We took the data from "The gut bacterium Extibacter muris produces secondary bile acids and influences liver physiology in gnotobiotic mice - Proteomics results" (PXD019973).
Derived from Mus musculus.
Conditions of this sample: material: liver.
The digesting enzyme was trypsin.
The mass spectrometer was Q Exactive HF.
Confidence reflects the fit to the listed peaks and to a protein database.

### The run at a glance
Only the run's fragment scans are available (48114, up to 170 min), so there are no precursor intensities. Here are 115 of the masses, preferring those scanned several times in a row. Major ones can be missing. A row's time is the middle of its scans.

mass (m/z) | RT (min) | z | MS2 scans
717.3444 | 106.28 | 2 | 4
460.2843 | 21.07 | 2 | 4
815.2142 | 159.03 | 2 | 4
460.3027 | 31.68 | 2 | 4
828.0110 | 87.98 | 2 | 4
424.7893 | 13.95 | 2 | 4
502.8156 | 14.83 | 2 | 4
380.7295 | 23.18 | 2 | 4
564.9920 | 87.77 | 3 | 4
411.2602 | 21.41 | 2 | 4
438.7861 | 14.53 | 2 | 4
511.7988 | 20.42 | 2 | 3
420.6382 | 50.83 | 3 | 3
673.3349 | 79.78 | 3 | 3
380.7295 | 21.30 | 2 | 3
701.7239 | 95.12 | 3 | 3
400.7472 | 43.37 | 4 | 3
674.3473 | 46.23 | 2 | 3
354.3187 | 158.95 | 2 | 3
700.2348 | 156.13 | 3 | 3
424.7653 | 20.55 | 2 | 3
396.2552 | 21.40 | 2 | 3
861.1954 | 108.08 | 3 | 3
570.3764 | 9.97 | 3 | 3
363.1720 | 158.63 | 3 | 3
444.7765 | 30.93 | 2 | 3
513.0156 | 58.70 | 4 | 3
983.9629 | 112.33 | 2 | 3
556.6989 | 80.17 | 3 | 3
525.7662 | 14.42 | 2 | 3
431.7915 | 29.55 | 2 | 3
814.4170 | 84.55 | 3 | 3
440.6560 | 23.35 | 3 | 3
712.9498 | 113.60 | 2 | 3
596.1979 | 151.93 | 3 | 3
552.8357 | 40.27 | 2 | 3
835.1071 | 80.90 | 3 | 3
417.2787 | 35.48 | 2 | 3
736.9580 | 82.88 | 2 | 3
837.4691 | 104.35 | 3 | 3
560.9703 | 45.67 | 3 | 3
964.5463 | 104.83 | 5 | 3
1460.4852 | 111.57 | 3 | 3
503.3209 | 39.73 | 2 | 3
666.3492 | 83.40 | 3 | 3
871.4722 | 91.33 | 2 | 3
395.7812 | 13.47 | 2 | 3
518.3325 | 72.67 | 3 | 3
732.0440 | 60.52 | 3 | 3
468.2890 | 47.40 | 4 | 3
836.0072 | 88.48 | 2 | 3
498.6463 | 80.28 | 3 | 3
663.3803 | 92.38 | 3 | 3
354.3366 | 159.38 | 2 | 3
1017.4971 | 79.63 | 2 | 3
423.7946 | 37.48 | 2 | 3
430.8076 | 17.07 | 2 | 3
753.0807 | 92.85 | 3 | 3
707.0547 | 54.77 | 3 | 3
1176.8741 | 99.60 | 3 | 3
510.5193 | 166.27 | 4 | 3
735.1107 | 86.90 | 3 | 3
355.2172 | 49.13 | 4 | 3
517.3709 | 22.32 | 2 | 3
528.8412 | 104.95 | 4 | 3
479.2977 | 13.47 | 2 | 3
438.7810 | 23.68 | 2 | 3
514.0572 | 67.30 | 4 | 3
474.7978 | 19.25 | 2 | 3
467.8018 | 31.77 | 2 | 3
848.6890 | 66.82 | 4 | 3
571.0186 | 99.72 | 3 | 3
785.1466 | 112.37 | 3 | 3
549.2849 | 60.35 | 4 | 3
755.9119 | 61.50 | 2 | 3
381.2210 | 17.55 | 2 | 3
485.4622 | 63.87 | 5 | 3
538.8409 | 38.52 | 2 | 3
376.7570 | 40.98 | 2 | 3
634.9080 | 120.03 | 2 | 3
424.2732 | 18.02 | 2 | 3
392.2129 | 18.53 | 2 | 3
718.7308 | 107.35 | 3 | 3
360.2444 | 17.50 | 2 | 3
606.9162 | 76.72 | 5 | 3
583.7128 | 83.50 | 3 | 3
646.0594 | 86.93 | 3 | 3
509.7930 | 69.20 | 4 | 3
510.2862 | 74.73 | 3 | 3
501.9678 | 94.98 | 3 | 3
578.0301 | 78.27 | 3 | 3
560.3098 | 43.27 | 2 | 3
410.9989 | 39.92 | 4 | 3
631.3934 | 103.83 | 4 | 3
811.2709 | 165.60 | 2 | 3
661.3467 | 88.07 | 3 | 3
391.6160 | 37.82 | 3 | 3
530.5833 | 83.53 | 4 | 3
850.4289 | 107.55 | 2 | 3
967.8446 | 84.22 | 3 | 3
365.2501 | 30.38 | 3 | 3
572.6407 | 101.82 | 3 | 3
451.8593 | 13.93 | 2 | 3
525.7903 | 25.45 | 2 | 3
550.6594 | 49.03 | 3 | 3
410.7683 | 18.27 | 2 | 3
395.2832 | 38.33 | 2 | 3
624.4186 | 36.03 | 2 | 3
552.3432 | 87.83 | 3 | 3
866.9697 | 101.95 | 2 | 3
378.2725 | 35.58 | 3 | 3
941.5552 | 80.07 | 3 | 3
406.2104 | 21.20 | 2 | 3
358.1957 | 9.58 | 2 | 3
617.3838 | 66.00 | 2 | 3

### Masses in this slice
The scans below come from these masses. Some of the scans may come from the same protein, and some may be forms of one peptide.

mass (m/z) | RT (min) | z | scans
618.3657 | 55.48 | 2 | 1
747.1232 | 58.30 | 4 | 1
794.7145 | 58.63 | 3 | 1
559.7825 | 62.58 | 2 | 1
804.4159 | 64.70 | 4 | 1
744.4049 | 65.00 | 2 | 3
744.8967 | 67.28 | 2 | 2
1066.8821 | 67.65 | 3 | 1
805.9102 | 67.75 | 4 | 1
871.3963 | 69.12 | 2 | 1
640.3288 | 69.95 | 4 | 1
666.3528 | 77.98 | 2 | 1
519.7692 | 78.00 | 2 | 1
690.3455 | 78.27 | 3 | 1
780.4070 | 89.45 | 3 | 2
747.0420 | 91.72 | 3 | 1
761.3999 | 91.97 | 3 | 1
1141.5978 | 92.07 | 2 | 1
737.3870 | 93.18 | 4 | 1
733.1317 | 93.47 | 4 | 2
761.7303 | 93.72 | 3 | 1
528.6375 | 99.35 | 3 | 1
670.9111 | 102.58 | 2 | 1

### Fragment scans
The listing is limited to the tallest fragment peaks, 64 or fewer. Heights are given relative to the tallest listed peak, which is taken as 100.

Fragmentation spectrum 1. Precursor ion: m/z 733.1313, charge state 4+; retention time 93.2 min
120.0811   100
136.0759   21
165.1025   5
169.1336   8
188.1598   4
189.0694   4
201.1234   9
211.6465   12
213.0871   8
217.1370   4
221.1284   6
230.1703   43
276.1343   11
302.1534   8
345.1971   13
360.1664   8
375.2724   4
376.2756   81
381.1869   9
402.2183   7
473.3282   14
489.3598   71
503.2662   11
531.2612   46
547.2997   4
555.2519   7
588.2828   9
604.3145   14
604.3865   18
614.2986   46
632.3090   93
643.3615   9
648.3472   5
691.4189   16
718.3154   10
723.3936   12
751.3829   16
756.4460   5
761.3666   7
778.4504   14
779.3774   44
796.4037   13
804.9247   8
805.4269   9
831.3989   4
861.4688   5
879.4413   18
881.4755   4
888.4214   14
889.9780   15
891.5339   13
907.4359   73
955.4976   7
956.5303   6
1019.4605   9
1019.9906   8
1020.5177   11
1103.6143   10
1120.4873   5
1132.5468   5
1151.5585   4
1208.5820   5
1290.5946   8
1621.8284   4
Suggested sequence: (+229.16)-DGETFQLMGLYGREPDLSSDIK(+229.16) - 99%
Peak assignments:
m/z 376.2756: y1
m/z 489.3598: y2
m/z 604.3865: y3
m/z 691.4189: y4
m/z 778.4504: y5
m/z 891.5339: y6
m/z 1103.6143: y8
m/z 723.3936: y11^2
m/z 804.9247: y12^2
m/z 861.4688: y13^2
m/z 889.9780: y14^2
m/z 955.4976: y15^2
m/z 345.1971: b1
m/z 402.2183: b2
m/z 531.2612: b3
m/z 632.3090: b4
m/z 779.3774: b5
m/z 907.4359: b6
m/z 1020.5177: b7
m/z 1151.5585: b8
m/z 1208.5820: b9
m/z 1019.9906: b16^2
m/z 614.2986: b4-H2O
m/z 761.3666: b5-H2O
m/z 503.2662: a3
m/z 604.3145: a4
m/z 751.3829: a5
m/z 879.4413: a6
m/z 189.0694: int MG
m/z 201.1234: int LS
m/z 213.0871: int PD
m/z 276.1343: int FQ
m/z 302.1534: int LMG
m/z 120.0811: imm(F)
m/z 136.0759: imm(Y)
m/z 230.1703: whole tag
m/z 805.4269: y12^2 M+1

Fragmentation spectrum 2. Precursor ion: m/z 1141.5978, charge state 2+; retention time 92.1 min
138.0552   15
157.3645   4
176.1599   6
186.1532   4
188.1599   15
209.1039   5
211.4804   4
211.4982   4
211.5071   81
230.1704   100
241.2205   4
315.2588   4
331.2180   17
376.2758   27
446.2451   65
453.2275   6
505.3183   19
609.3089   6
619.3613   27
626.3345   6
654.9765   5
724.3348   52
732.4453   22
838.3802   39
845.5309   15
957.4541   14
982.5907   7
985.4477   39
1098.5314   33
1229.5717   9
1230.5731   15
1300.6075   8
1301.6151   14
Suggested sequence: (+229.16)-TDYDNFLMAHLINEK(+229.16) - 99%
Peak assignments:
m/z 376.2758: y1
m/z 505.3183: y2
m/z 619.3613: y3
m/z 732.4453: y4
m/z 845.5309: y5
m/z 982.5907: y6
m/z 331.2180: b1
m/z 446.2451: b2
m/z 609.3089: b3
m/z 724.3348: b4
m/z 838.3802: b5
m/z 985.4477: b6
m/z 1098.5314: b7
m/z 1229.5717: b8
m/z 1300.6075: b9
m/z 957.4541: a6
m/z 209.1039: int AH
m/z 453.2275: int LMAH
m/z 230.1704: whole tag

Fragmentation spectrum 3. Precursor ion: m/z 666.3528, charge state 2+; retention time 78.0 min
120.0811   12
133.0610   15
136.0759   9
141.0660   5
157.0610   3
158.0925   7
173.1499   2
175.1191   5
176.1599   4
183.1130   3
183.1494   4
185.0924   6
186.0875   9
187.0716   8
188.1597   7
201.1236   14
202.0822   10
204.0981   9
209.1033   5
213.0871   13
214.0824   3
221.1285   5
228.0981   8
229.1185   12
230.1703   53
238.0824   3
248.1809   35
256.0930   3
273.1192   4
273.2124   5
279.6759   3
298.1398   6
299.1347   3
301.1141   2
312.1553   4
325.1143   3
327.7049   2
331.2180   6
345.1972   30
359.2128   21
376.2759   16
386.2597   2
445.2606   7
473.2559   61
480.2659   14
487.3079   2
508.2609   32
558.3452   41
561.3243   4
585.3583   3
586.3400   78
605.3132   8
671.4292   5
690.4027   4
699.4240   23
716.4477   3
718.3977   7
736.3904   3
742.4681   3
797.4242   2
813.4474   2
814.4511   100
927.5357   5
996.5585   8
Suggested sequence: (+229.16)-ENIIDLSNAN - 99%
Peak assignments:
m/z 133.0610: y1
m/z 204.0981: y2
m/z 359.2128: b1
m/z 473.2559: b2
m/z 586.3400: b3
m/z 699.4240: b4
m/z 814.4511: b5
m/z 927.5357: b6
m/z 186.0875: y2-H2O
m/z 187.0716: y2-NH3
m/z 301.1141: y3-NH3
m/z 797.4242: b5-NH3
m/z 996.5585: b7-H2O
m/z 331.2180: a1
m/z 445.2606: a2
m/z 558.3452: a3
m/z 671.4292: a4
m/z 183.1130: int LS-H2O
m/z 201.1236: int LS
m/z 202.0822: int SN
m/z 229.1185: int ID
m/z 273.1192: int SNA
m/z 230.1703: whole tag

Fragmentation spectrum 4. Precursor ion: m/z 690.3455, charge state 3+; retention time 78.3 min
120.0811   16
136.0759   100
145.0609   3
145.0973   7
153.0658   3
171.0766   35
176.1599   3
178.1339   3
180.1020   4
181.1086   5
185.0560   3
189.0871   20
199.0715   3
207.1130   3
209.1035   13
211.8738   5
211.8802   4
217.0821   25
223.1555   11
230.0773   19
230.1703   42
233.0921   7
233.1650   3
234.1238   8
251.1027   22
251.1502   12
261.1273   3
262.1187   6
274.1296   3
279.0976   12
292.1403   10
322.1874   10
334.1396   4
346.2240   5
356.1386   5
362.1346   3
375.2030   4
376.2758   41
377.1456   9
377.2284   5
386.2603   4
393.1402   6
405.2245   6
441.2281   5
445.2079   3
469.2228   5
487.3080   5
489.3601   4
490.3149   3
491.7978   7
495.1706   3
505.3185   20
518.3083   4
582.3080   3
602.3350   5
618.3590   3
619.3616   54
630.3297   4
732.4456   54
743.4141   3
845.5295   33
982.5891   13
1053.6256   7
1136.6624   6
Against scan 2, the neutral mass is about 213.17 Da lighter. Shared peaks include scan 2's y1, y2, y3, y4, y5 and y6.
Suggested sequence: TDYDNFLM(+15.99)AHLINEK(+229.16) - 99%
Peak assignments:
m/z 376.2758: y1
m/z 505.3185: y2
m/z 619.3616: y3
m/z 732.4456: y4
m/z 845.5295: y5
m/z 982.5891: y6
m/z 491.7978: y6^2
m/z 1053.6256: y7
m/z 217.0821: b2
m/z 495.1706: b4
m/z 487.3080: y2-H2O
m/z 602.3350: y3-NH3
m/z 518.3083: y7-H2O^2
m/z 1136.6624: y8-CH4SO
m/z 199.0715: b2-H2O
m/z 362.1346: b3-H2O
m/z 189.0871: a2
m/z 181.1086: int AH-CO
m/z 209.1035: int AH
m/z 223.1555: int HL-CO
m/z 230.0773: int DN
m/z 234.1238: int NF-CO
m/z 251.1027: int DY-CO
m/z 251.1502: int HL
m/z 261.1273: int LM(+15.99)
m/z 262.1187: int NF
m/z 279.0976: int DY
m/z 322.1874: int AHL
m/z 356.1386: int M(+15.99)AH
m/z 375.2030: int NFL
m/z 377.1456: int DNF
m/z 393.1402: int YDN
m/z 469.2228: int LM(+15.99)AH
m/z 120.0811: imm(F)
m/z 136.0759: imm(Y)
m/z 230.1703: whole tag

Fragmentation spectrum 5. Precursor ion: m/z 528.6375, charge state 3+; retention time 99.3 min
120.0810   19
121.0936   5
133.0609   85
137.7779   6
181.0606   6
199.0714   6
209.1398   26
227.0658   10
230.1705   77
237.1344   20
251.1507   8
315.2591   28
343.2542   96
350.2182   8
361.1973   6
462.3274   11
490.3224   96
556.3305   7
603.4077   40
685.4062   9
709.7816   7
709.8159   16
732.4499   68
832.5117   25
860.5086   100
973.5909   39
Suggested sequence: (+229.16)-LFLEQIHVLEN - 99%
Peak assignments:
m/z 133.0609: y1
m/z 343.2542: b1
m/z 490.3224: b2
m/z 603.4077: b3
m/z 732.4499: b4
m/z 860.5086: b5
m/z 973.5909: b6
m/z 315.2591: a1
m/z 462.3274: a2
m/z 832.5117: a5
m/z 209.1398: int HV-CO
m/z 237.1344: int HV
m/z 251.1507: int IH
m/z 350.2182: int IHV
m/z 120.0810: imm(F)
m/z 230.1705: whole tag

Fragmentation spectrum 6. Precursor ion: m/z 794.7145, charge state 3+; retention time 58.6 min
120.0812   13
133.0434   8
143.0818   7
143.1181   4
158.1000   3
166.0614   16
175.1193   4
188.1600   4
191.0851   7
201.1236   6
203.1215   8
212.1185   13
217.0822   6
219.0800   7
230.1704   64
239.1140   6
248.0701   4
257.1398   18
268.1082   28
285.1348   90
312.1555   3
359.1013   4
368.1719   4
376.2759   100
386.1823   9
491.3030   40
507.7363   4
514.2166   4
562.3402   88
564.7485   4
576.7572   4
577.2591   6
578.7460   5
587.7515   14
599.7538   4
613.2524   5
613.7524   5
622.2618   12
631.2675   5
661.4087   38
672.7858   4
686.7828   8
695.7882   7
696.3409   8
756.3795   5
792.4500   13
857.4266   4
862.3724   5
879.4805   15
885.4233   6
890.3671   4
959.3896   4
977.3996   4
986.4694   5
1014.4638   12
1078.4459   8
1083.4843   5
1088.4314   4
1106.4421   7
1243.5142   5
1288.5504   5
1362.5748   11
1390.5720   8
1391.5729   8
Suggested sequence: FHTVRDEEC(+57.02)SELSMVADK(+229.16) - 99%
Peak assignments:
m/z 376.2759: y1
m/z 491.3030: y2
m/z 562.3402: y3
m/z 661.4087: y4
m/z 792.4500: y5
m/z 879.4805: y6
m/z 285.1348: b2
m/z 386.1823: b3
m/z 756.3795: b6
m/z 885.4233: b7
m/z 1014.4638: b8
m/z 507.7363: b8^2
m/z 587.7515: b9^2
m/z 631.2675: b10^2
m/z 1390.5720: b11
m/z 695.7882: b11^2
m/z 368.1719: b3-H2O
m/z 578.7460: b9-H2O^2
m/z 1243.5142: b10-H2O
m/z 622.2618: b10-H2O^2
m/z 686.7828: b11-H2O^2
m/z 257.1398: a2
m/z 857.4266: a7
m/z 986.4694: a8
m/z 1362.5748: a11
m/z 191.0851: int SM-CO
m/z 201.1236: int TV
m/z 217.0822: int SE
m/z 219.0800: int SM
m/z 239.1140: int HT
m/z 248.0701: int C(+57.02)S
m/z 120.0812: imm(F)
m/z 133.0434: imm(C(cam))
m/z 230.1704: whole tag
m/z 1391.5729: b11 M+1

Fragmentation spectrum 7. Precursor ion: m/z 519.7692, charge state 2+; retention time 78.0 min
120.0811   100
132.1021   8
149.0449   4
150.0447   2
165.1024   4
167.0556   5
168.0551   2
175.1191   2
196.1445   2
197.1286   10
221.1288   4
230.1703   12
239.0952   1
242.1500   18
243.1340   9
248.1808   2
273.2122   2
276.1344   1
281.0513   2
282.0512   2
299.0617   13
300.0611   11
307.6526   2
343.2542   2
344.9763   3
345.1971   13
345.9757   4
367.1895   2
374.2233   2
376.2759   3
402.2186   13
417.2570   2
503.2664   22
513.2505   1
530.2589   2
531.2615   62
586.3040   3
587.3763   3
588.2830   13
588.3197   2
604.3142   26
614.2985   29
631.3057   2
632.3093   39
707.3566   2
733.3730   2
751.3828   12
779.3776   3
Compared with scan 1, this peptide measures about 1890.97 Da lighter. Recurring here: that scan's b1, b2, b3, b4 and b5.
Suggested sequence: (+229.16)-DGETFQL - 98%
Peak assignments:
m/z 132.1021: y1
m/z 345.1971: b1
m/z 402.2186: b2
m/z 531.2615: b3
m/z 632.3093: b4
m/z 779.3776: b5
m/z 242.1500: y2-H2O
m/z 243.1340: y2-NH3
m/z 513.2505: b3-H2O
m/z 614.2985: b4-H2O
m/z 374.2233: a2
m/z 503.2664: a3
m/z 604.3142: a4
m/z 751.3828: a5
m/z 276.1344: int FQ
m/z 120.0811: imm(F)
m/z 230.1703: whole tag

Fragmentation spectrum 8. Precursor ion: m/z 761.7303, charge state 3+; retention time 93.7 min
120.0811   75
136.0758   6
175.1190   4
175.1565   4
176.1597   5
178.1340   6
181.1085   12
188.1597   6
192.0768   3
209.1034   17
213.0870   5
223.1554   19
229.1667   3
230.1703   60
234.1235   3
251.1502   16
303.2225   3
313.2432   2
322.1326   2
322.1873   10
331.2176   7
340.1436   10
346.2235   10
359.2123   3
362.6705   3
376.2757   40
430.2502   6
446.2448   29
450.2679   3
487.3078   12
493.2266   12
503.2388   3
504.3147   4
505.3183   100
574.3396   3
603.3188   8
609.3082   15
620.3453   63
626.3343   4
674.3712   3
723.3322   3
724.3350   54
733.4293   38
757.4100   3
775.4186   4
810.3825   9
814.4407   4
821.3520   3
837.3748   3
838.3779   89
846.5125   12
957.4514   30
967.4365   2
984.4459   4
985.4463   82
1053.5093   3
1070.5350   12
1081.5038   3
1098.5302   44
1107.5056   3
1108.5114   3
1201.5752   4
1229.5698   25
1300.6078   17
Compared with scan 2, the neutral mass is about 0.99 Da heavier. The peaks in common include scan 2's b4, b5, b6, b7, b8, b9, y1 and y2. Shifted by that mass: scan 2's y3 to 620.3453, y4 to 733.4293, y5 to 846.5125.
Suggested sequence: (+229.16)-TDYDNFLMAHLIN(+0.98)EK(+229.16) - 99%
Peak assignments:
m/z 376.2757: y1
m/z 505.3183: y2
m/z 620.3453: y3
m/z 733.4293: y4
m/z 846.5125: y5
m/z 331.2176: b1
m/z 446.2448: b2
m/z 609.3082: b3
m/z 724.3350: b4
m/z 838.3779: b5
m/z 985.4463: b6
m/z 1098.5302: b7
m/z 1229.5698: b8
m/z 1300.6078: b9
m/z 487.3078: y2-H2O
m/z 603.3188: y3-NH3
m/z 821.3520: b5-NH3
m/z 967.4365: b6-H2O
m/z 1081.5038: b7-NH3
m/z 303.2225: a1
m/z 810.3825: a5
m/z 957.4514: a6
m/z 1070.5350: a7
m/z 1201.5752: a8
m/z 181.1085: int AH-CO
m/z 209.1034: int AH
m/z 223.1554: int HL-CO
m/z 251.1502: int HL
m/z 322.1873: int AHL
m/z 340.1436: int MAH
m/z 120.0811: imm(F)
m/z 136.0758: imm(Y)
m/z 230.1703: whole tag

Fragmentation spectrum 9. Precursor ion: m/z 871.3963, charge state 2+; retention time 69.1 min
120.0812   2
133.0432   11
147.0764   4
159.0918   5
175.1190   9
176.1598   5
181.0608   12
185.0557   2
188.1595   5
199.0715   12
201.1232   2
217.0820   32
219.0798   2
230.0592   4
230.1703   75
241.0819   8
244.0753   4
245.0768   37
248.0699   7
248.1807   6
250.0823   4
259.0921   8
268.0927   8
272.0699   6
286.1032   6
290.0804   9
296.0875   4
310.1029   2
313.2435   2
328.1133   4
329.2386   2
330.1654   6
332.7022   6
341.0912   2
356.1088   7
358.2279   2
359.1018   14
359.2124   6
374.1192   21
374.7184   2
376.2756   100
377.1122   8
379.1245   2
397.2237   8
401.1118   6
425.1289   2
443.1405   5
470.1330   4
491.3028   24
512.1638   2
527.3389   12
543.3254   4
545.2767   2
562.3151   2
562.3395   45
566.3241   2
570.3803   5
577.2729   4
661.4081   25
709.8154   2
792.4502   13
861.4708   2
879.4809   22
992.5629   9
Compared with scan 6, the neutral mass is about 640.34 Da lighter. Recurring here: that scan's y1, y2, y3, y4, y5 and y6. Moved by the same mass: that scan's b7 to 245.0768 (b2 here), b8 to 374.1192 (b3 here).
Suggested sequence: DEEC(+57.02)SELSMVADK(+229.16) - 99%
Peak assignments:
m/z 376.2756: y1
m/z 491.3028: y2
m/z 562.3395: y3
m/z 661.4081: y4
m/z 792.4502: y5
m/z 879.4809: y6
m/z 992.5629: y7
m/z 245.0768: b2
m/z 374.1192: b3
m/z 861.4708: y6-H2O
m/z 356.1088: b3-H2O
m/z 217.0820: a2
m/z 201.1232: int LS
m/z 219.0798: int SM
m/z 230.0592: int C(+57.02)S-H2O
m/z 241.0819: int EE-H2O
m/z 248.0699: int C(+57.02)S
m/z 259.0921: int EE
m/z 272.0699: int EC(+57.02)-H2O
m/z 290.0804: int EC(+57.02)
m/z 330.1654: int SEL
m/z 359.1018: int EC(+57.02)S-H2O
m/z 377.1122: int EC(+57.02)S
m/z 133.0432: imm(C(cam))
m/z 230.1703: whole tag

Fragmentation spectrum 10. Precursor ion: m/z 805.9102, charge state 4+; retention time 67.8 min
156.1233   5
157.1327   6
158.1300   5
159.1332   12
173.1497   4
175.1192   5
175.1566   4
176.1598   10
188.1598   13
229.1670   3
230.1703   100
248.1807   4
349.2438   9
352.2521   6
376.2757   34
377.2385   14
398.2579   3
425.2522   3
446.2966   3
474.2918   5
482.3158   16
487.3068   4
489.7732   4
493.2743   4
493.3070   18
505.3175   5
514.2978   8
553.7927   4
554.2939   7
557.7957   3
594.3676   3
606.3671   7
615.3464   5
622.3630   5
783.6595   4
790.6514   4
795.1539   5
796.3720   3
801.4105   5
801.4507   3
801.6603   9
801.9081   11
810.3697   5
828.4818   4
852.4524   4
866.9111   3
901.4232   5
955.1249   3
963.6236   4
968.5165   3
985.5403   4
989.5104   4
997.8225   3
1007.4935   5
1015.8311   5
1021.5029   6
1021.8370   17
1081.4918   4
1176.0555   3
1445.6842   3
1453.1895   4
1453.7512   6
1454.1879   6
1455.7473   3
Suggested sequence: (+229.16)-FHTVRDEEC(+57.02)SELSMVADK(+229.16)TEK(+229.16) and a sodium ion in place of a proton (+21.982 Da), position not fixed by the fragments - 90%
Peak assignments:
m/z 376.2757: y1
m/z 505.3175: y2
m/z 606.3671: y3
m/z 963.6236: y4
m/z 482.3158: y4^2
m/z 801.4507: y10^2
m/z 989.5104: y13^2
m/z 1176.0555: y16^2
m/z 377.2385: b1
m/z 514.2978: b2
m/z 615.3464: b3
m/z 985.5403: b6
m/z 493.2743: b6^2
m/z 557.7957: b7^2
m/z 810.3697: b11^2
m/z 866.9111: b12^2
m/z 487.3068: y2-H2O
m/z 968.5165: b6-NH3
m/z 901.4232: b13-H2O^2
m/z 349.2438: a1
m/z 801.4105: prec-H2O^4
m/z 801.6603: prec-NH3^4
m/z 230.1703: whole tag
m/z 801.9081: prec-NH3^4 M+1

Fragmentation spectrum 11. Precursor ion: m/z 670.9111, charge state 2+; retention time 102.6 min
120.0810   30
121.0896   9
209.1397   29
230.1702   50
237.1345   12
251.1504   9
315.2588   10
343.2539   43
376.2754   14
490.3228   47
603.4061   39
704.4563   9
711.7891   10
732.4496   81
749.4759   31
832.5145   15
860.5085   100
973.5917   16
Compared with scan 5, the neutral mass is about 243.08 Da lighter. Shared peaks include scan 5's b1, b2, b3, b4, b5 and b6.
Suggested sequence: (+229.16)-LFLEQIHVL - 99%
Peak assignments:
m/z 343.2539: b1
m/z 490.3228: b2
m/z 603.4061: b3
m/z 732.4496: b4
m/z 860.5085: b5
m/z 973.5917: b6
m/z 315.2588: a1
m/z 704.4563: a4
m/z 832.5145: a5
m/z 209.1397: int HV-CO
m/z 237.1345: int HV
m/z 251.1504: int IH
m/z 120.0810: imm(F)
m/z 230.1702: whole tag

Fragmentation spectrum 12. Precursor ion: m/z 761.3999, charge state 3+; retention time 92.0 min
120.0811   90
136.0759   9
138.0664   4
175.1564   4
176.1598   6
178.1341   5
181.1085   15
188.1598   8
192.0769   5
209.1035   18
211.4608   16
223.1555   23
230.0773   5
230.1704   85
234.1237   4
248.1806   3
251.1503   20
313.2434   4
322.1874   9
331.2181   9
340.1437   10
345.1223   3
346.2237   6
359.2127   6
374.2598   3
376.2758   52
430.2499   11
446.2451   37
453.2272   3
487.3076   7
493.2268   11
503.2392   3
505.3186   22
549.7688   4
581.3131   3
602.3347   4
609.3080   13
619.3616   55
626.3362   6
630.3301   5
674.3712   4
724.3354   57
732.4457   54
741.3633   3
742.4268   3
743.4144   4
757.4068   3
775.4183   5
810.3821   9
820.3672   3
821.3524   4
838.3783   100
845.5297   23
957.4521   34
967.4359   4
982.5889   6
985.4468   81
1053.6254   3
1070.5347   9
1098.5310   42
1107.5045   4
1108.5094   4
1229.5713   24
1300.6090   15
Same neutral mass as scan 2, in a different charge state and at about the same time. Recurring here: scan 2's b8, b9, y1, y2, y3, y4, y5 and y6.
Suggested sequence: (+229.16)-TDYDNFLMAHLINEK(+229.16) - 99%
Peak assignments:
m/z 376.2758: y1
m/z 505.3186: y2
m/z 619.3616: y3
m/z 732.4457: y4
m/z 845.5297: y5
m/z 982.5889: y6
m/z 1053.6254: y7
m/z 331.2181: b1
m/z 446.2451: b2
m/z 609.3080: b3
m/z 724.3354: b4
m/z 838.3783: b5
m/z 985.4468: b6
m/z 1098.5310: b7
m/z 1229.5713: b8
m/z 1300.6090: b9
m/z 487.3076: y2-H2O
m/z 602.3347: y3-NH3
m/z 820.3672: b5-H2O
m/z 821.3524: b5-NH3
m/z 967.4359: b6-H2O
m/z 581.3131: a3
m/z 810.3821: a5
m/z 957.4521: a6
m/z 1070.5347: a7
m/z 181.1085: int AH-CO
m/z 209.1035: int AH
m/z 223.1555: int HL-CO
m/z 230.0773: int DN
m/z 251.1503: int HL
m/z 322.1874: int AHL
m/z 340.1437: int MAH
m/z 453.2272: int LMAH
m/z 120.0811: imm(F)
m/z 136.0759: imm(Y)
m/z 230.1704: whole tag

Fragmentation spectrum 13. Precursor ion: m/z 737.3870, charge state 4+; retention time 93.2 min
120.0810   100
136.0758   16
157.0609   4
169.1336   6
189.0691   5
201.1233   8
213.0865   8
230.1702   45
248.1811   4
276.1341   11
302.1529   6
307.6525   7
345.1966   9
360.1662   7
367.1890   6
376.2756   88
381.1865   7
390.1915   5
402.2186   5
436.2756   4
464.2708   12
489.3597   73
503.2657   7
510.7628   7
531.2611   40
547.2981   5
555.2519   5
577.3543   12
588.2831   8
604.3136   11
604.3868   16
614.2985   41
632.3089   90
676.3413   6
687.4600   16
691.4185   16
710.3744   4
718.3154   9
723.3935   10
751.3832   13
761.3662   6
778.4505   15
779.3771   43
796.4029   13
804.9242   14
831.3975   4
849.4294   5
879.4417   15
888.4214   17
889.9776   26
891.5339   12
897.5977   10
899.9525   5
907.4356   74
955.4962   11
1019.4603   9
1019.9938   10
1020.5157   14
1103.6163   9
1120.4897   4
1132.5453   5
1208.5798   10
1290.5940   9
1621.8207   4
Suggested sequence: (+229.16)-DGETFQLM(+15.99)GLYGREPDLSSDIK(+229.16) at M+1 - 90%
Peak assignments:
m/z 376.2756: y1
m/z 489.3597: y2
m/z 604.3868: y3
m/z 691.4185: y4
m/z 778.4505: y5
m/z 891.5339: y6
m/z 1103.6163: y8
m/z 723.3935: y11^2
m/z 804.9242: y12^2
m/z 889.9776: y14^2
m/z 345.1966: b1
m/z 402.2186: b2
m/z 531.2611: b3
m/z 632.3089: b4
m/z 779.3771: b5
m/z 907.4356: b6
m/z 1020.5157: b7
m/z 614.2985: b4-H2O
m/z 761.3662: b5-H2O
m/z 503.2657: a3
m/z 604.3136: a4
m/z 751.3832: a5
m/z 879.4417: a6
m/z 201.1233: int LS
m/z 213.0865: int PD
m/z 276.1341: int FQ
m/z 120.0810: imm(F)
m/z 136.0758: imm(Y)
m/z 230.1702: whole tag

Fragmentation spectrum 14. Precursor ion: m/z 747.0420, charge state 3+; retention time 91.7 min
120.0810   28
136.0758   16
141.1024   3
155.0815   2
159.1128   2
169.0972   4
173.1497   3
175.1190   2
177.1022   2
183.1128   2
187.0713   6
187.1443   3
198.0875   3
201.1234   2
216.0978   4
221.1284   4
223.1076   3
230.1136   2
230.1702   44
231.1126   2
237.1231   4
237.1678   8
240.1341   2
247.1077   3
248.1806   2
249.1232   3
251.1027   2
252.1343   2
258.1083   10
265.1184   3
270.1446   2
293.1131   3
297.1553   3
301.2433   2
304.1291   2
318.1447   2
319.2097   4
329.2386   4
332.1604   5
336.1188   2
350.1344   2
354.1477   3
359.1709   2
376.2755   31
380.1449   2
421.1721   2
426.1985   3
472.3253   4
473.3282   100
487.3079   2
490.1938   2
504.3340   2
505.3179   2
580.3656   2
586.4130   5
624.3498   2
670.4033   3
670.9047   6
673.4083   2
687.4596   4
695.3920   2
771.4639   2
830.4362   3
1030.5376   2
Suggested sequence: AGEYSVTYDGFNTFTIPK(+229.16) - 90%
Peak assignments:
m/z 376.2755: y1
m/z 473.3282: y2
m/z 237.1678: y2^2
m/z 586.4130: y3
m/z 687.4596: y4
m/z 258.1083: b3
m/z 421.1721: b4
m/z 490.1938: b5-H2O
m/z 230.1136: a3
m/z 183.1128: int VT-H2O
m/z 187.0713: int GE
m/z 198.0875: int NT-H2O
m/z 201.1234: int VT
m/z 216.0978: int NT
m/z 221.1284: int TF-CO
m/z 223.1076: int YS-CO
m/z 231.1126: int TF-H2O
m/z 237.1231: int TY-CO
m/z 247.1077: int TY-H2O
m/z 249.1232: int TF
m/z 251.1027: int YS
m/z 265.1184: int TY
m/z 293.1131: int EY
m/z 336.1188: int YDG
m/z 350.1344: int GEY
m/z 380.1449: int EYS
m/z 120.0810: imm(F)
m/z 136.0758: imm(Y)
m/z 230.1702: whole tag

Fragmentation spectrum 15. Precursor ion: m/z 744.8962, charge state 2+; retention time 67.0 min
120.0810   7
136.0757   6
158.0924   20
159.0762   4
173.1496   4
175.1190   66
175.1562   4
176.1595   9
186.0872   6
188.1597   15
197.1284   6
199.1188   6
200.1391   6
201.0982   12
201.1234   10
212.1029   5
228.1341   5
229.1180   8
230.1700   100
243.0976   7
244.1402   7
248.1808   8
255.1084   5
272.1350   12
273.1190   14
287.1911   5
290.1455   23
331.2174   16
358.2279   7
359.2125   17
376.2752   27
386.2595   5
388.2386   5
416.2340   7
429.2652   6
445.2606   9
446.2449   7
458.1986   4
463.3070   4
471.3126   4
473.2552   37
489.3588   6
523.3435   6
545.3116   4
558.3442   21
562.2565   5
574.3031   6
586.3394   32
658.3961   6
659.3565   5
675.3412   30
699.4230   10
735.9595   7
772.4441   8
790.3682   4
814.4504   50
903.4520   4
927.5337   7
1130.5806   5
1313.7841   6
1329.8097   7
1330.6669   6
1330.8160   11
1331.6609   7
Against scan 3, this peptide measures about 157.09 Da heavier. Recurring here: that scan's b1, b2, b3, b4, b5 and b6. Moved by the same mass: scan 3's y1 to 290.1455 (y2 here).
Suggested sequence: (+229.16)-ENIIDLSNAN(+0.98)R - 99%
Peak assignments:
m/z 175.1190: y1
m/z 290.1455: y2
m/z 562.2565: y5
m/z 675.3412: y6
m/z 790.3682: y7
m/z 903.4520: y8
m/z 1130.5806: y10
m/z 359.2125: b1
m/z 473.2552: b2
m/z 586.3394: b3
m/z 699.4230: b4
m/z 814.4504: b5
m/z 927.5337: b6
m/z 158.0924: y1-NH3
m/z 272.1350: y2-H2O
m/z 273.1190: y2-NH3
m/z 458.1986: y4-NH3
m/z 331.2174: a1
m/z 445.2606: a2
m/z 558.3442: a3
m/z 186.0872: int NA
m/z 200.1391: int NI-CO
m/z 201.1234: int LS
m/z 228.1341: int NI
m/z 229.1180: int ID
m/z 230.1700: whole tag

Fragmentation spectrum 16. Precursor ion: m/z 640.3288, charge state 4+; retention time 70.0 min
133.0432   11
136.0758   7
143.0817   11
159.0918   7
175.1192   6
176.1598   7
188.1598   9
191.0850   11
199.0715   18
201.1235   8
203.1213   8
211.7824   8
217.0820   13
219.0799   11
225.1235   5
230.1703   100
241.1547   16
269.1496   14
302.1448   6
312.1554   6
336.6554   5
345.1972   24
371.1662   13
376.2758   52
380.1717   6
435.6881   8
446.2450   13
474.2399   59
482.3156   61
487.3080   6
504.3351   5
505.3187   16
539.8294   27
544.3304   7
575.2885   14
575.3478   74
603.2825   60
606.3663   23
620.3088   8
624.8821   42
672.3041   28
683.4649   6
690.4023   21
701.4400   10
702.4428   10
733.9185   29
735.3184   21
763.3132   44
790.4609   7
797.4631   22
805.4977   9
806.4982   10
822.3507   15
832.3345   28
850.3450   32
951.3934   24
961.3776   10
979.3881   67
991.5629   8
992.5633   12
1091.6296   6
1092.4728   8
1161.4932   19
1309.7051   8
Against scan 10, this peptide measures about 662.33 Da lighter. The peaks in common include scan 10's y1, y2, y3 and y4^2.
Suggested sequence: (+229.16)-DEEC(+57.02)SELSMVADK(+229.16)TEK(+229.16) - 99%
Peak assignments:
m/z 376.2758: y1
m/z 505.3187: y2
m/z 606.3663: y3
m/z 482.3156: y4^2
m/z 539.8294: y5^2
m/z 575.3478: y6^2
m/z 624.8821: y7^2
m/z 690.4023: y8^2
m/z 733.9185: y9^2
m/z 790.4609: y10^2
m/z 345.1972: b1
m/z 474.2399: b2
m/z 603.2825: b3
m/z 763.3132: b4
m/z 850.3450: b5
m/z 979.3881: b6
m/z 1092.4728: b7
m/z 487.3080: y2-H2O
m/z 832.3345: b5-H2O
m/z 961.3776: b6-H2O
m/z 1161.4932: b8-H2O
m/z 446.2450: a2
m/z 575.2885: a3
m/z 735.3184: a4
m/z 822.3507: a5
m/z 951.3934: a6
m/z 191.0850: int SM-CO
m/z 199.0715: int SE-H2O
m/z 201.1235: int LS
m/z 217.0820: int SE
m/z 219.0799: int SM
m/z 544.3304: int ADK(+229.16)
m/z 133.0432: imm(C(cam))
m/z 230.1703: whole tag

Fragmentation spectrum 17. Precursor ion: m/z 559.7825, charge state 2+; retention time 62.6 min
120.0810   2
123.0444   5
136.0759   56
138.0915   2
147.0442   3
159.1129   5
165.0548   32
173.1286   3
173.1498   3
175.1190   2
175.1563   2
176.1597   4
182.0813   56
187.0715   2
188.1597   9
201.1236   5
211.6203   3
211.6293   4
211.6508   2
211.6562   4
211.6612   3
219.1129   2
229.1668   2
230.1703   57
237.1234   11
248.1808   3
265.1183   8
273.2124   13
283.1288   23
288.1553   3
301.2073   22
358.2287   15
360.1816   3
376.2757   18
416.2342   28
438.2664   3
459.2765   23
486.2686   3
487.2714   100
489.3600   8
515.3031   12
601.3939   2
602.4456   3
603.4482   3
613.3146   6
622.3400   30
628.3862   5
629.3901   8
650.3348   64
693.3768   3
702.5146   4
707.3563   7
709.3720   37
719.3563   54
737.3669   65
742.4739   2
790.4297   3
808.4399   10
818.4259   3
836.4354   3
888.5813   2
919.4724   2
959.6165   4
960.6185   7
Suggested sequence: (+229.16)-AGEYSVTY - 99%
Peak assignments:
m/z 182.0813: y1
m/z 283.1288: y2
m/z 301.2073: b1
m/z 358.2287: b2
m/z 487.2714: b3
m/z 650.3348: b4
m/z 737.3669: b5
m/z 836.4354: b6
m/z 265.1183: y2-H2O
m/z 719.3563: b5-H2O
m/z 818.4259: b6-H2O
m/z 919.4724: b7-H2O
m/z 273.2124: a1
m/z 459.2765: a3
m/z 622.3400: a4
m/z 709.3720: a5
m/z 808.4399: a6
m/z 173.1286: int VT-CO
m/z 187.0715: int GE
m/z 201.1236: int VT
m/z 288.1553: int SVT
m/z 136.0759: imm(Y)
m/z 230.1703: whole tag

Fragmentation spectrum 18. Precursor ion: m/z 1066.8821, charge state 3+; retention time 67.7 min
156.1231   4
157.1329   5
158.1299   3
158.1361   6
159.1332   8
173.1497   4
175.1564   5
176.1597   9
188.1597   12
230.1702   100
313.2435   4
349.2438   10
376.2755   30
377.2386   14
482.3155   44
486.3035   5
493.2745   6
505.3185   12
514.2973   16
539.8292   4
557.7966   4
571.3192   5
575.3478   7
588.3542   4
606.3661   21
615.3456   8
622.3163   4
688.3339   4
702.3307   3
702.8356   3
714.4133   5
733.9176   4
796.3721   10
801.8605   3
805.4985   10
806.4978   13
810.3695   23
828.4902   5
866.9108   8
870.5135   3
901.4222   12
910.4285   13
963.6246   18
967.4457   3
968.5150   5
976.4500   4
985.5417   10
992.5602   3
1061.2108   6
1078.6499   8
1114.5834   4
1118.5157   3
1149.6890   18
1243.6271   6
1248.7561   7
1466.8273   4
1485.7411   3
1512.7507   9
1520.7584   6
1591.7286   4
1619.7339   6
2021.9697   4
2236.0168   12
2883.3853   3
Against scan 10, this peptide measures about 21.99 Da lighter. The peaks in common include that scan's b7^2, b11^2, b12^2, y1, y2, y3, y4 and y4^2.
Suggested sequence: (+229.16)-FHTVRDEEC(+57.02)SELSMVADK(+229.16)TEK(+229.16) - 99%
Peak assignments:
m/z 376.2755: y1
m/z 505.3185: y2
m/z 606.3661: y3
m/z 963.6246: y4
m/z 482.3155: y4^2
m/z 1078.6499: y5
m/z 539.8292: y5^2
m/z 1149.6890: y6
m/z 575.3478: y6^2
m/z 1248.7561: y7
m/z 1466.8273: y9
m/z 733.9176: y9^2
m/z 377.2386: b1
m/z 514.2973: b2
m/z 615.3456: b3
m/z 714.4133: b4
m/z 870.5135: b5
m/z 985.5417: b6
m/z 493.2745: b6^2
m/z 1114.5834: b7
m/z 557.7966: b7^2
m/z 1243.6271: b8
m/z 622.3163: b8^2
m/z 702.3307: b9^2
m/z 1619.7339: b11
m/z 810.3695: b11^2
m/z 866.9108: b12^2
m/z 910.4285: b13^2
m/z 2236.0168: b17
m/z 1118.5157: b17^2
m/z 588.3542: y3-H2O
m/z 968.5150: b6-NH3
m/z 801.8605: b11-NH3^2
m/z 901.4222: b13-H2O^2
m/z 349.2438: a1
m/z 486.3035: a2
m/z 1591.7286: a11
m/z 1061.2108: prec-NH3^3
m/z 230.1702: whole tag
m/z 702.8356: b9^2 M+1

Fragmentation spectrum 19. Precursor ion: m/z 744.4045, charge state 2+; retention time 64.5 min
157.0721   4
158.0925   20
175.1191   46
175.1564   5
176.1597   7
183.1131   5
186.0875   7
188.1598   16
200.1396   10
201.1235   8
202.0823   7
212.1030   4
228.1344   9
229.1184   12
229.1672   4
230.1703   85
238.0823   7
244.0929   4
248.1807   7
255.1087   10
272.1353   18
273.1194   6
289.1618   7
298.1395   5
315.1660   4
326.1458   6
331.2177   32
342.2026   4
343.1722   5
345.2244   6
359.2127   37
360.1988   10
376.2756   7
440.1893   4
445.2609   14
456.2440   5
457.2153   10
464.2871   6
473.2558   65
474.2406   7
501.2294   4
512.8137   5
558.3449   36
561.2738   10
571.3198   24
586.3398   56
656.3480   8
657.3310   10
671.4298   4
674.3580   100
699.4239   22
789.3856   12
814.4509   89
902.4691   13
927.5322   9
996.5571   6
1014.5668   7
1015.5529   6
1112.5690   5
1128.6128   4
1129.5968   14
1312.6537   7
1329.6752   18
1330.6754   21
Compared with scan 15, this peptide measures about 0.98 Da lighter. Shared peaks include that scan's b1, b2, b3, b4, b5, b6 and y1. Moved by the same mass: scan 15's y2 to 289.1618, y5 to 561.2738, y6 to 674.3580, y7 to 789.3856, y8 to 902.4691.
Suggested sequence: (+229.16)-ENIIDLSNANR - 99%
Peak assignments:
m/z 175.1191: y1
m/z 289.1618: y2
m/z 360.1988: y3
m/z 474.2406: y4
m/z 561.2738: y5
m/z 674.3580: y6
m/z 789.3856: y7
m/z 902.4691: y8
m/z 1015.5529: y9
m/z 1129.5968: y10
m/z 359.2127: b1
m/z 473.2558: b2
m/z 586.3398: b3
m/z 699.4239: b4
m/z 814.4509: b5
m/z 927.5322: b6
m/z 1014.5668: b7
m/z 1128.6128: b8
m/z 158.0925: y1-NH3
m/z 272.1353: y2-NH3
m/z 343.1722: y3-NH3
m/z 457.2153: y4-NH3
m/z 656.3480: y6-H2O
m/z 657.3310: y6-NH3
m/z 1112.5690: y10-NH3
m/z 996.5571: b7-H2O
m/z 331.2177: a1
m/z 445.2609: a2
m/z 558.3449: a3
m/z 671.4298: a4
m/z 183.1131: int LS-H2O
m/z 186.0875: int NA
m/z 200.1396: int NI-CO
m/z 201.1235: int LS
m/z 202.0823: int SN
m/z 228.1344: int NI
m/z 229.1184: int ID
m/z 255.1087: int SNA-H2O
m/z 273.1194: int SNA
m/z 315.1660: int LSN
m/z 342.2026: int IID
m/z 456.2440: int NIID
m/z 230.1703: whole tag

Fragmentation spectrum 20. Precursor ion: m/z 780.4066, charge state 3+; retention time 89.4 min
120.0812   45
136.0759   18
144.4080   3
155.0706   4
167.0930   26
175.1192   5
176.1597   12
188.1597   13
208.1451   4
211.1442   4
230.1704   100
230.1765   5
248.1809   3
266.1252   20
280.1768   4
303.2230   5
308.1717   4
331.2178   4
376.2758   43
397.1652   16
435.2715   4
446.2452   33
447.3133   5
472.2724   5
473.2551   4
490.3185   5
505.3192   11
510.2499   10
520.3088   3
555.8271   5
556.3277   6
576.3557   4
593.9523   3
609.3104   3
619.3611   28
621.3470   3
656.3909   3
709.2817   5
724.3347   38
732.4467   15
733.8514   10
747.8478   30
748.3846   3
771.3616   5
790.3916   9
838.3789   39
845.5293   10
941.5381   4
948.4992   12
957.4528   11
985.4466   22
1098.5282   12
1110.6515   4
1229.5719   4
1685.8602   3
Against scan 2, this peptide measures about 57.02 Da heavier. Shared peaks include scan 2's b6, b7, b8, y1, y2, y3, y4 and y5.
Suggested sequence: (+229.16)-TDYDNFLMAH(+57.02)LINEK(+229.16) - 90%
Peak assignments:
m/z 376.2758: y1
m/z 505.3192: y2
m/z 619.3611: y3
m/z 732.4467: y4
m/z 845.5293: y5
m/z 520.3088: y6^2
m/z 1110.6515: y7
m/z 555.8271: y7^2
m/z 621.3470: y8^2
m/z 331.2178: b1
m/z 446.2452: b2
m/z 609.3104: b3
m/z 724.3347: b4
m/z 838.3789: b5
m/z 985.4466: b6
m/z 1098.5282: b7
m/z 1229.5719: b8
m/z 747.8478: b10^2
m/z 303.2230: a1
m/z 957.4528: a6
m/z 266.1252: int AH(+57.02)
m/z 280.1768: int H(+57.02)L-CO
m/z 308.1717: int H(+57.02)L
m/z 397.1652: int MAH(+57.02)
m/z 510.2499: int LMAH(+57.02)
m/z 120.0812: imm(F)
m/z 136.0759: imm(Y)
m/z 230.1704: whole tag
m/z 556.3277: y7^2 M+1

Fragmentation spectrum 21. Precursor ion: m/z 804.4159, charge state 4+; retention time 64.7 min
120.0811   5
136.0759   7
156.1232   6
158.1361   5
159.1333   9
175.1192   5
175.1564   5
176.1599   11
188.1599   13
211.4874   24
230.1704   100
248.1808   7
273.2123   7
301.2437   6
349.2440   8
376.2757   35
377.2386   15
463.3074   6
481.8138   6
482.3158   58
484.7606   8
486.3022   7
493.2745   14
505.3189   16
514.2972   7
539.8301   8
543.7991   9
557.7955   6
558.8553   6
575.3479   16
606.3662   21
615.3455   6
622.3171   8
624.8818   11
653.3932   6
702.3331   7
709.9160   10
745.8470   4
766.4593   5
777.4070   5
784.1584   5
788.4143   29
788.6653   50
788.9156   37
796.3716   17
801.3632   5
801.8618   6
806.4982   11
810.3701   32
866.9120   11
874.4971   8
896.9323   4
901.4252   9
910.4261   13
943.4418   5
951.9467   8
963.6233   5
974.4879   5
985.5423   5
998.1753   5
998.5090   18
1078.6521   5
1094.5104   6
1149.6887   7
Relative to scan 18, the neutral mass is about 16.01 Da heavier. Shared peaks include that scan's y2, y3, y4, y4^2, y5, y5^2, y6 and y6^2.
Suggested sequence: (+229.16)-FHTVRDEEC(+57.02)SELSM(+15.99)VADK(+229.16)TEK(+229.16) - 99%
Peak assignments:
m/z 376.2757: y1
m/z 505.3189: y2
m/z 606.3662: y3
m/z 963.6233: y4
m/z 482.3158: y4^2
m/z 1078.6521: y5
m/z 539.8301: y5^2
m/z 1149.6887: y6
m/z 575.3479: y6^2
m/z 624.8818: y7^2
m/z 377.2386: b1
m/z 514.2972: b2
m/z 615.3455: b3
m/z 985.5423: b6
m/z 493.2745: b6^2
m/z 557.7955: b7^2
m/z 622.3171: b8^2
m/z 702.3331: b9^2
m/z 745.8470: b10^2
m/z 810.3701: b11^2
m/z 866.9120: b12^2
m/z 910.4261: b13^2
m/z 484.7606: b6-NH3^2
m/z 801.3632: b11-H2O^2
m/z 801.8618: b11-NH3^2
m/z 901.4252: b13-H2O^2
m/z 349.2440: a1
m/z 486.3022: a2
m/z 788.4143: prec-CH4SO^4
m/z 120.0811: imm(F)
m/z 230.1704: whole tag
m/z 788.6653: prec-CH4SO^4 M+1
m/z 788.9156: prec-CH4SO^4 M+2

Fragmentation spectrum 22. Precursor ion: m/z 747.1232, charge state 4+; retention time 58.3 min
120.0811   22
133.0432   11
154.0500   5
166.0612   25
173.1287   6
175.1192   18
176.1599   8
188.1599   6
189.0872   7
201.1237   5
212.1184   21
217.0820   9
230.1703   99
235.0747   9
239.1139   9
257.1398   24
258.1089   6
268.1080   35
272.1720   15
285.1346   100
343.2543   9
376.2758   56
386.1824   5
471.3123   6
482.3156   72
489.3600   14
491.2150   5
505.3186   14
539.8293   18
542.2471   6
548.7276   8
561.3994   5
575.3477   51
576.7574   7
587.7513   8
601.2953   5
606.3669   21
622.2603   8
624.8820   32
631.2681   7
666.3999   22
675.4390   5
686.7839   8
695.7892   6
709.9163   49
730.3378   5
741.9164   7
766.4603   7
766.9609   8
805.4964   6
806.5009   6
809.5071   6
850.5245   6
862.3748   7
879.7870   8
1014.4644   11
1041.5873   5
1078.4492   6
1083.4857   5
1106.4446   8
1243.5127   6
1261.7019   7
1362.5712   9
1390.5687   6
Relative to scan 21, the neutral mass is about 229.17 Da lighter. The peaks in common include that scan's y1, y2, y3, y4^2, y5^2, y6^2 and y7^2. Shifted by that mass, divided by the ion's charge: that scan's b2 to 285.1346, b3 to 386.1824, b9^2 to 587.7513, b10^2 to 631.2681, b11^2 to 695.7892.
Suggested sequence: FHTVRDEEC(+57.02)SELSM(+15.99)VADK(+229.16)TEK(+229.16) - 99%
Peak assignments:
m/z 376.2758: y1
m/z 505.3186: y2
m/z 606.3669: y3
m/z 482.3156: y4^2
m/z 539.8293: y5^2
m/z 575.3477: y6^2
m/z 624.8820: y7^2
m/z 741.9164: y9^2
m/z 285.1346: b2
m/z 386.1824: b3
m/z 1014.4644: b8
m/z 587.7513: b9^2
m/z 631.2681: b10^2
m/z 1390.5687: b11
m/z 695.7892: b11^2
m/z 709.9163: y9-CH4SO^2
m/z 1243.5127: b10-H2O
m/z 622.2603: b10-H2O^2
m/z 686.7839: b11-H2O^2
m/z 257.1398: a2
m/z 1362.5712: a11
m/z 173.1287: int TV-CO
m/z 189.0872: int SE-CO
m/z 201.1237: int TV
m/z 217.0820: int SE
m/z 235.0747: int SM(+15.99)
m/z 239.1139: int HT
m/z 120.0811: imm(F)
m/z 133.0432: imm(C(cam))
m/z 230.1703: whole tag

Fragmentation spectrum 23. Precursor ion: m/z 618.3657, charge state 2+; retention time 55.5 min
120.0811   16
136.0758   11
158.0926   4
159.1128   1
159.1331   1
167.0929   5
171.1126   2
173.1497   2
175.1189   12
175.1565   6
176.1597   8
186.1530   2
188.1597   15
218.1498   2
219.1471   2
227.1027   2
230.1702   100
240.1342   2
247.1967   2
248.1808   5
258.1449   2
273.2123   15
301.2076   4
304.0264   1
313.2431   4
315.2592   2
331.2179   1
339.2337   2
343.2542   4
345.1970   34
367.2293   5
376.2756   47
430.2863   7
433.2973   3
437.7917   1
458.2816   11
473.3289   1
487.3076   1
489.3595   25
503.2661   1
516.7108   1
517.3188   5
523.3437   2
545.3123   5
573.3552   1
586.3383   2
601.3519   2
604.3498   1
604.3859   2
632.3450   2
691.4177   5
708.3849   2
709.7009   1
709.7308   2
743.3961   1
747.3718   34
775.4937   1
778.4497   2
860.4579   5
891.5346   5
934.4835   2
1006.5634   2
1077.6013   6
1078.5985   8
Against scan 1, this peptide measures about 1693.78 Da lighter. The peaks in common include that scan's b1, y1, y2, y3, y4, y5 and y6.
Suggested sequence: (+229.16)-DLSSDIK(+229.16) - 99%
Peak assignments:
m/z 376.2756: y1
m/z 489.3595: y2
m/z 604.3859: y3
m/z 691.4177: y4
m/z 778.4497: y5
m/z 891.5346: y6
m/z 345.1970: b1
m/z 458.2816: b2
m/z 545.3123: b3
m/z 632.3450: b4
m/z 747.3718: b5
m/z 860.4579: b6
m/z 430.2863: a2
m/z 517.3188: a3
m/z 604.3498: a4
m/z 230.1702: whole tag

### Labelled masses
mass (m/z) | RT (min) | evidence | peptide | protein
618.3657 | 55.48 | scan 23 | (+229.16)-DLSSDIK(+229.16) | Mup11 (or a close relative)
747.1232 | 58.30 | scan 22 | FHTVRDEEC(+57.02)SELSM(+15.99)VADK(+229.16)TEK(+229.16) | Mup11 (or a close relative)
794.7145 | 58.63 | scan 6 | FHTVRDEEC(+57.02)SELSMVADK(+229.16) | Mup11 (or a close relative)
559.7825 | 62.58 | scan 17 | (+229.16)-AGEYSVTY | Mup11 (or a close relative)
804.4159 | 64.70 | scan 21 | (+229.16)-FHTVRDEEC(+57.02)SELSM(+15.99)VADK(+229.16)TEK(+229.16) | Mup11 (or a close relative)
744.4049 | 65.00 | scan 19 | (+229.16)-ENIIDLSNANR | Mup11 (or a close relative)
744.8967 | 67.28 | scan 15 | (+229.16)-ENIIDLSNAN(+0.98)R | Mup11 (or a close relative)
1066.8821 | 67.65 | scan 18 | (+229.16)-FHTVRDEEC(+57.02)SELSMVADK(+229.16)TEK(+229.16) | Mup11 (or a close relative)
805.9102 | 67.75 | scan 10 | (+229.16)-FHTVRDEEC(+57.02)SELSMVADK(+229.16)TEK(+229.16) with a sodium ion in place of a proton (+21.982 Da); the site is not settled | Mup11 (or a close relative)
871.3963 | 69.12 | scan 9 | DEEC(+57.02)SELSMVADK(+229.16) | Mup11 (or a close relative)
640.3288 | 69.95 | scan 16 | (+229.16)-DEEC(+57.02)SELSMVADK(+229.16)TEK(+229.16) | Mup11 (or a close relative)
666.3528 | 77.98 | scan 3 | (+229.16)-ENIIDLSNAN | Mup11 (or a close relative)
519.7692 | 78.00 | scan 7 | (+229.16)-DGETFQL | Mup11 (or a close relative)
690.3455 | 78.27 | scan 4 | TDYDNFLM(+15.99)AHLINEK(+229.16) | Mup11 (or a close relative)
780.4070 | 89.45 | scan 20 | (+229.16)-TDYDNFLMAH(+57.02)LINEK(+229.16) | Mup11 (or a close relative)
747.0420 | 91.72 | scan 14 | AGEYSVTYDGFNTFTIPK(+229.16) | Mup11 (or a close relative)
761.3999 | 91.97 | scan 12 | (+229.16)-TDYDNFLMAHLINEK(+229.16) | Mup11 (or a close relative)
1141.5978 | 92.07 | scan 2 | (+229.16)-TDYDNFLMAHLINEK(+229.16) | Mup11 (or a close relative)
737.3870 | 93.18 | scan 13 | (+229.16)-DGETFQLM(+15.99)GLYGREPDLSSDIK(+229.16) at M+1 | Mup11 (or a close relative)
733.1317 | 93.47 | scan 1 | (+229.16)-DGETFQLMGLYGREPDLSSDIK(+229.16) | Mup11 (or a close relative)
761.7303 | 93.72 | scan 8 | (+229.16)-TDYDNFLMAHLIN(+0.98)EK(+229.16) | Mup11 (or a close relative)
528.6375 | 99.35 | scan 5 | (+229.16)-LFLEQIHVLEN | Mup11 (or a close relative)
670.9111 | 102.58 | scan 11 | (+229.16)-LFLEQIHVL | Mup11 (or a close relative)

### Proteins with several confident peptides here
- Scans 1, 2, 3, 4, 5, 6, 7, 8, 9, 10, 11, 12, 13, 14, 15, 16, 17, 18, 19, 20, 21, 22 and 23: 14 peptides of Major urinary protein 11 (Mup11, P04938). These scans cover residues 59-69, 75-150 and 165-175 of its 181 residues. Each could also come from a close relative.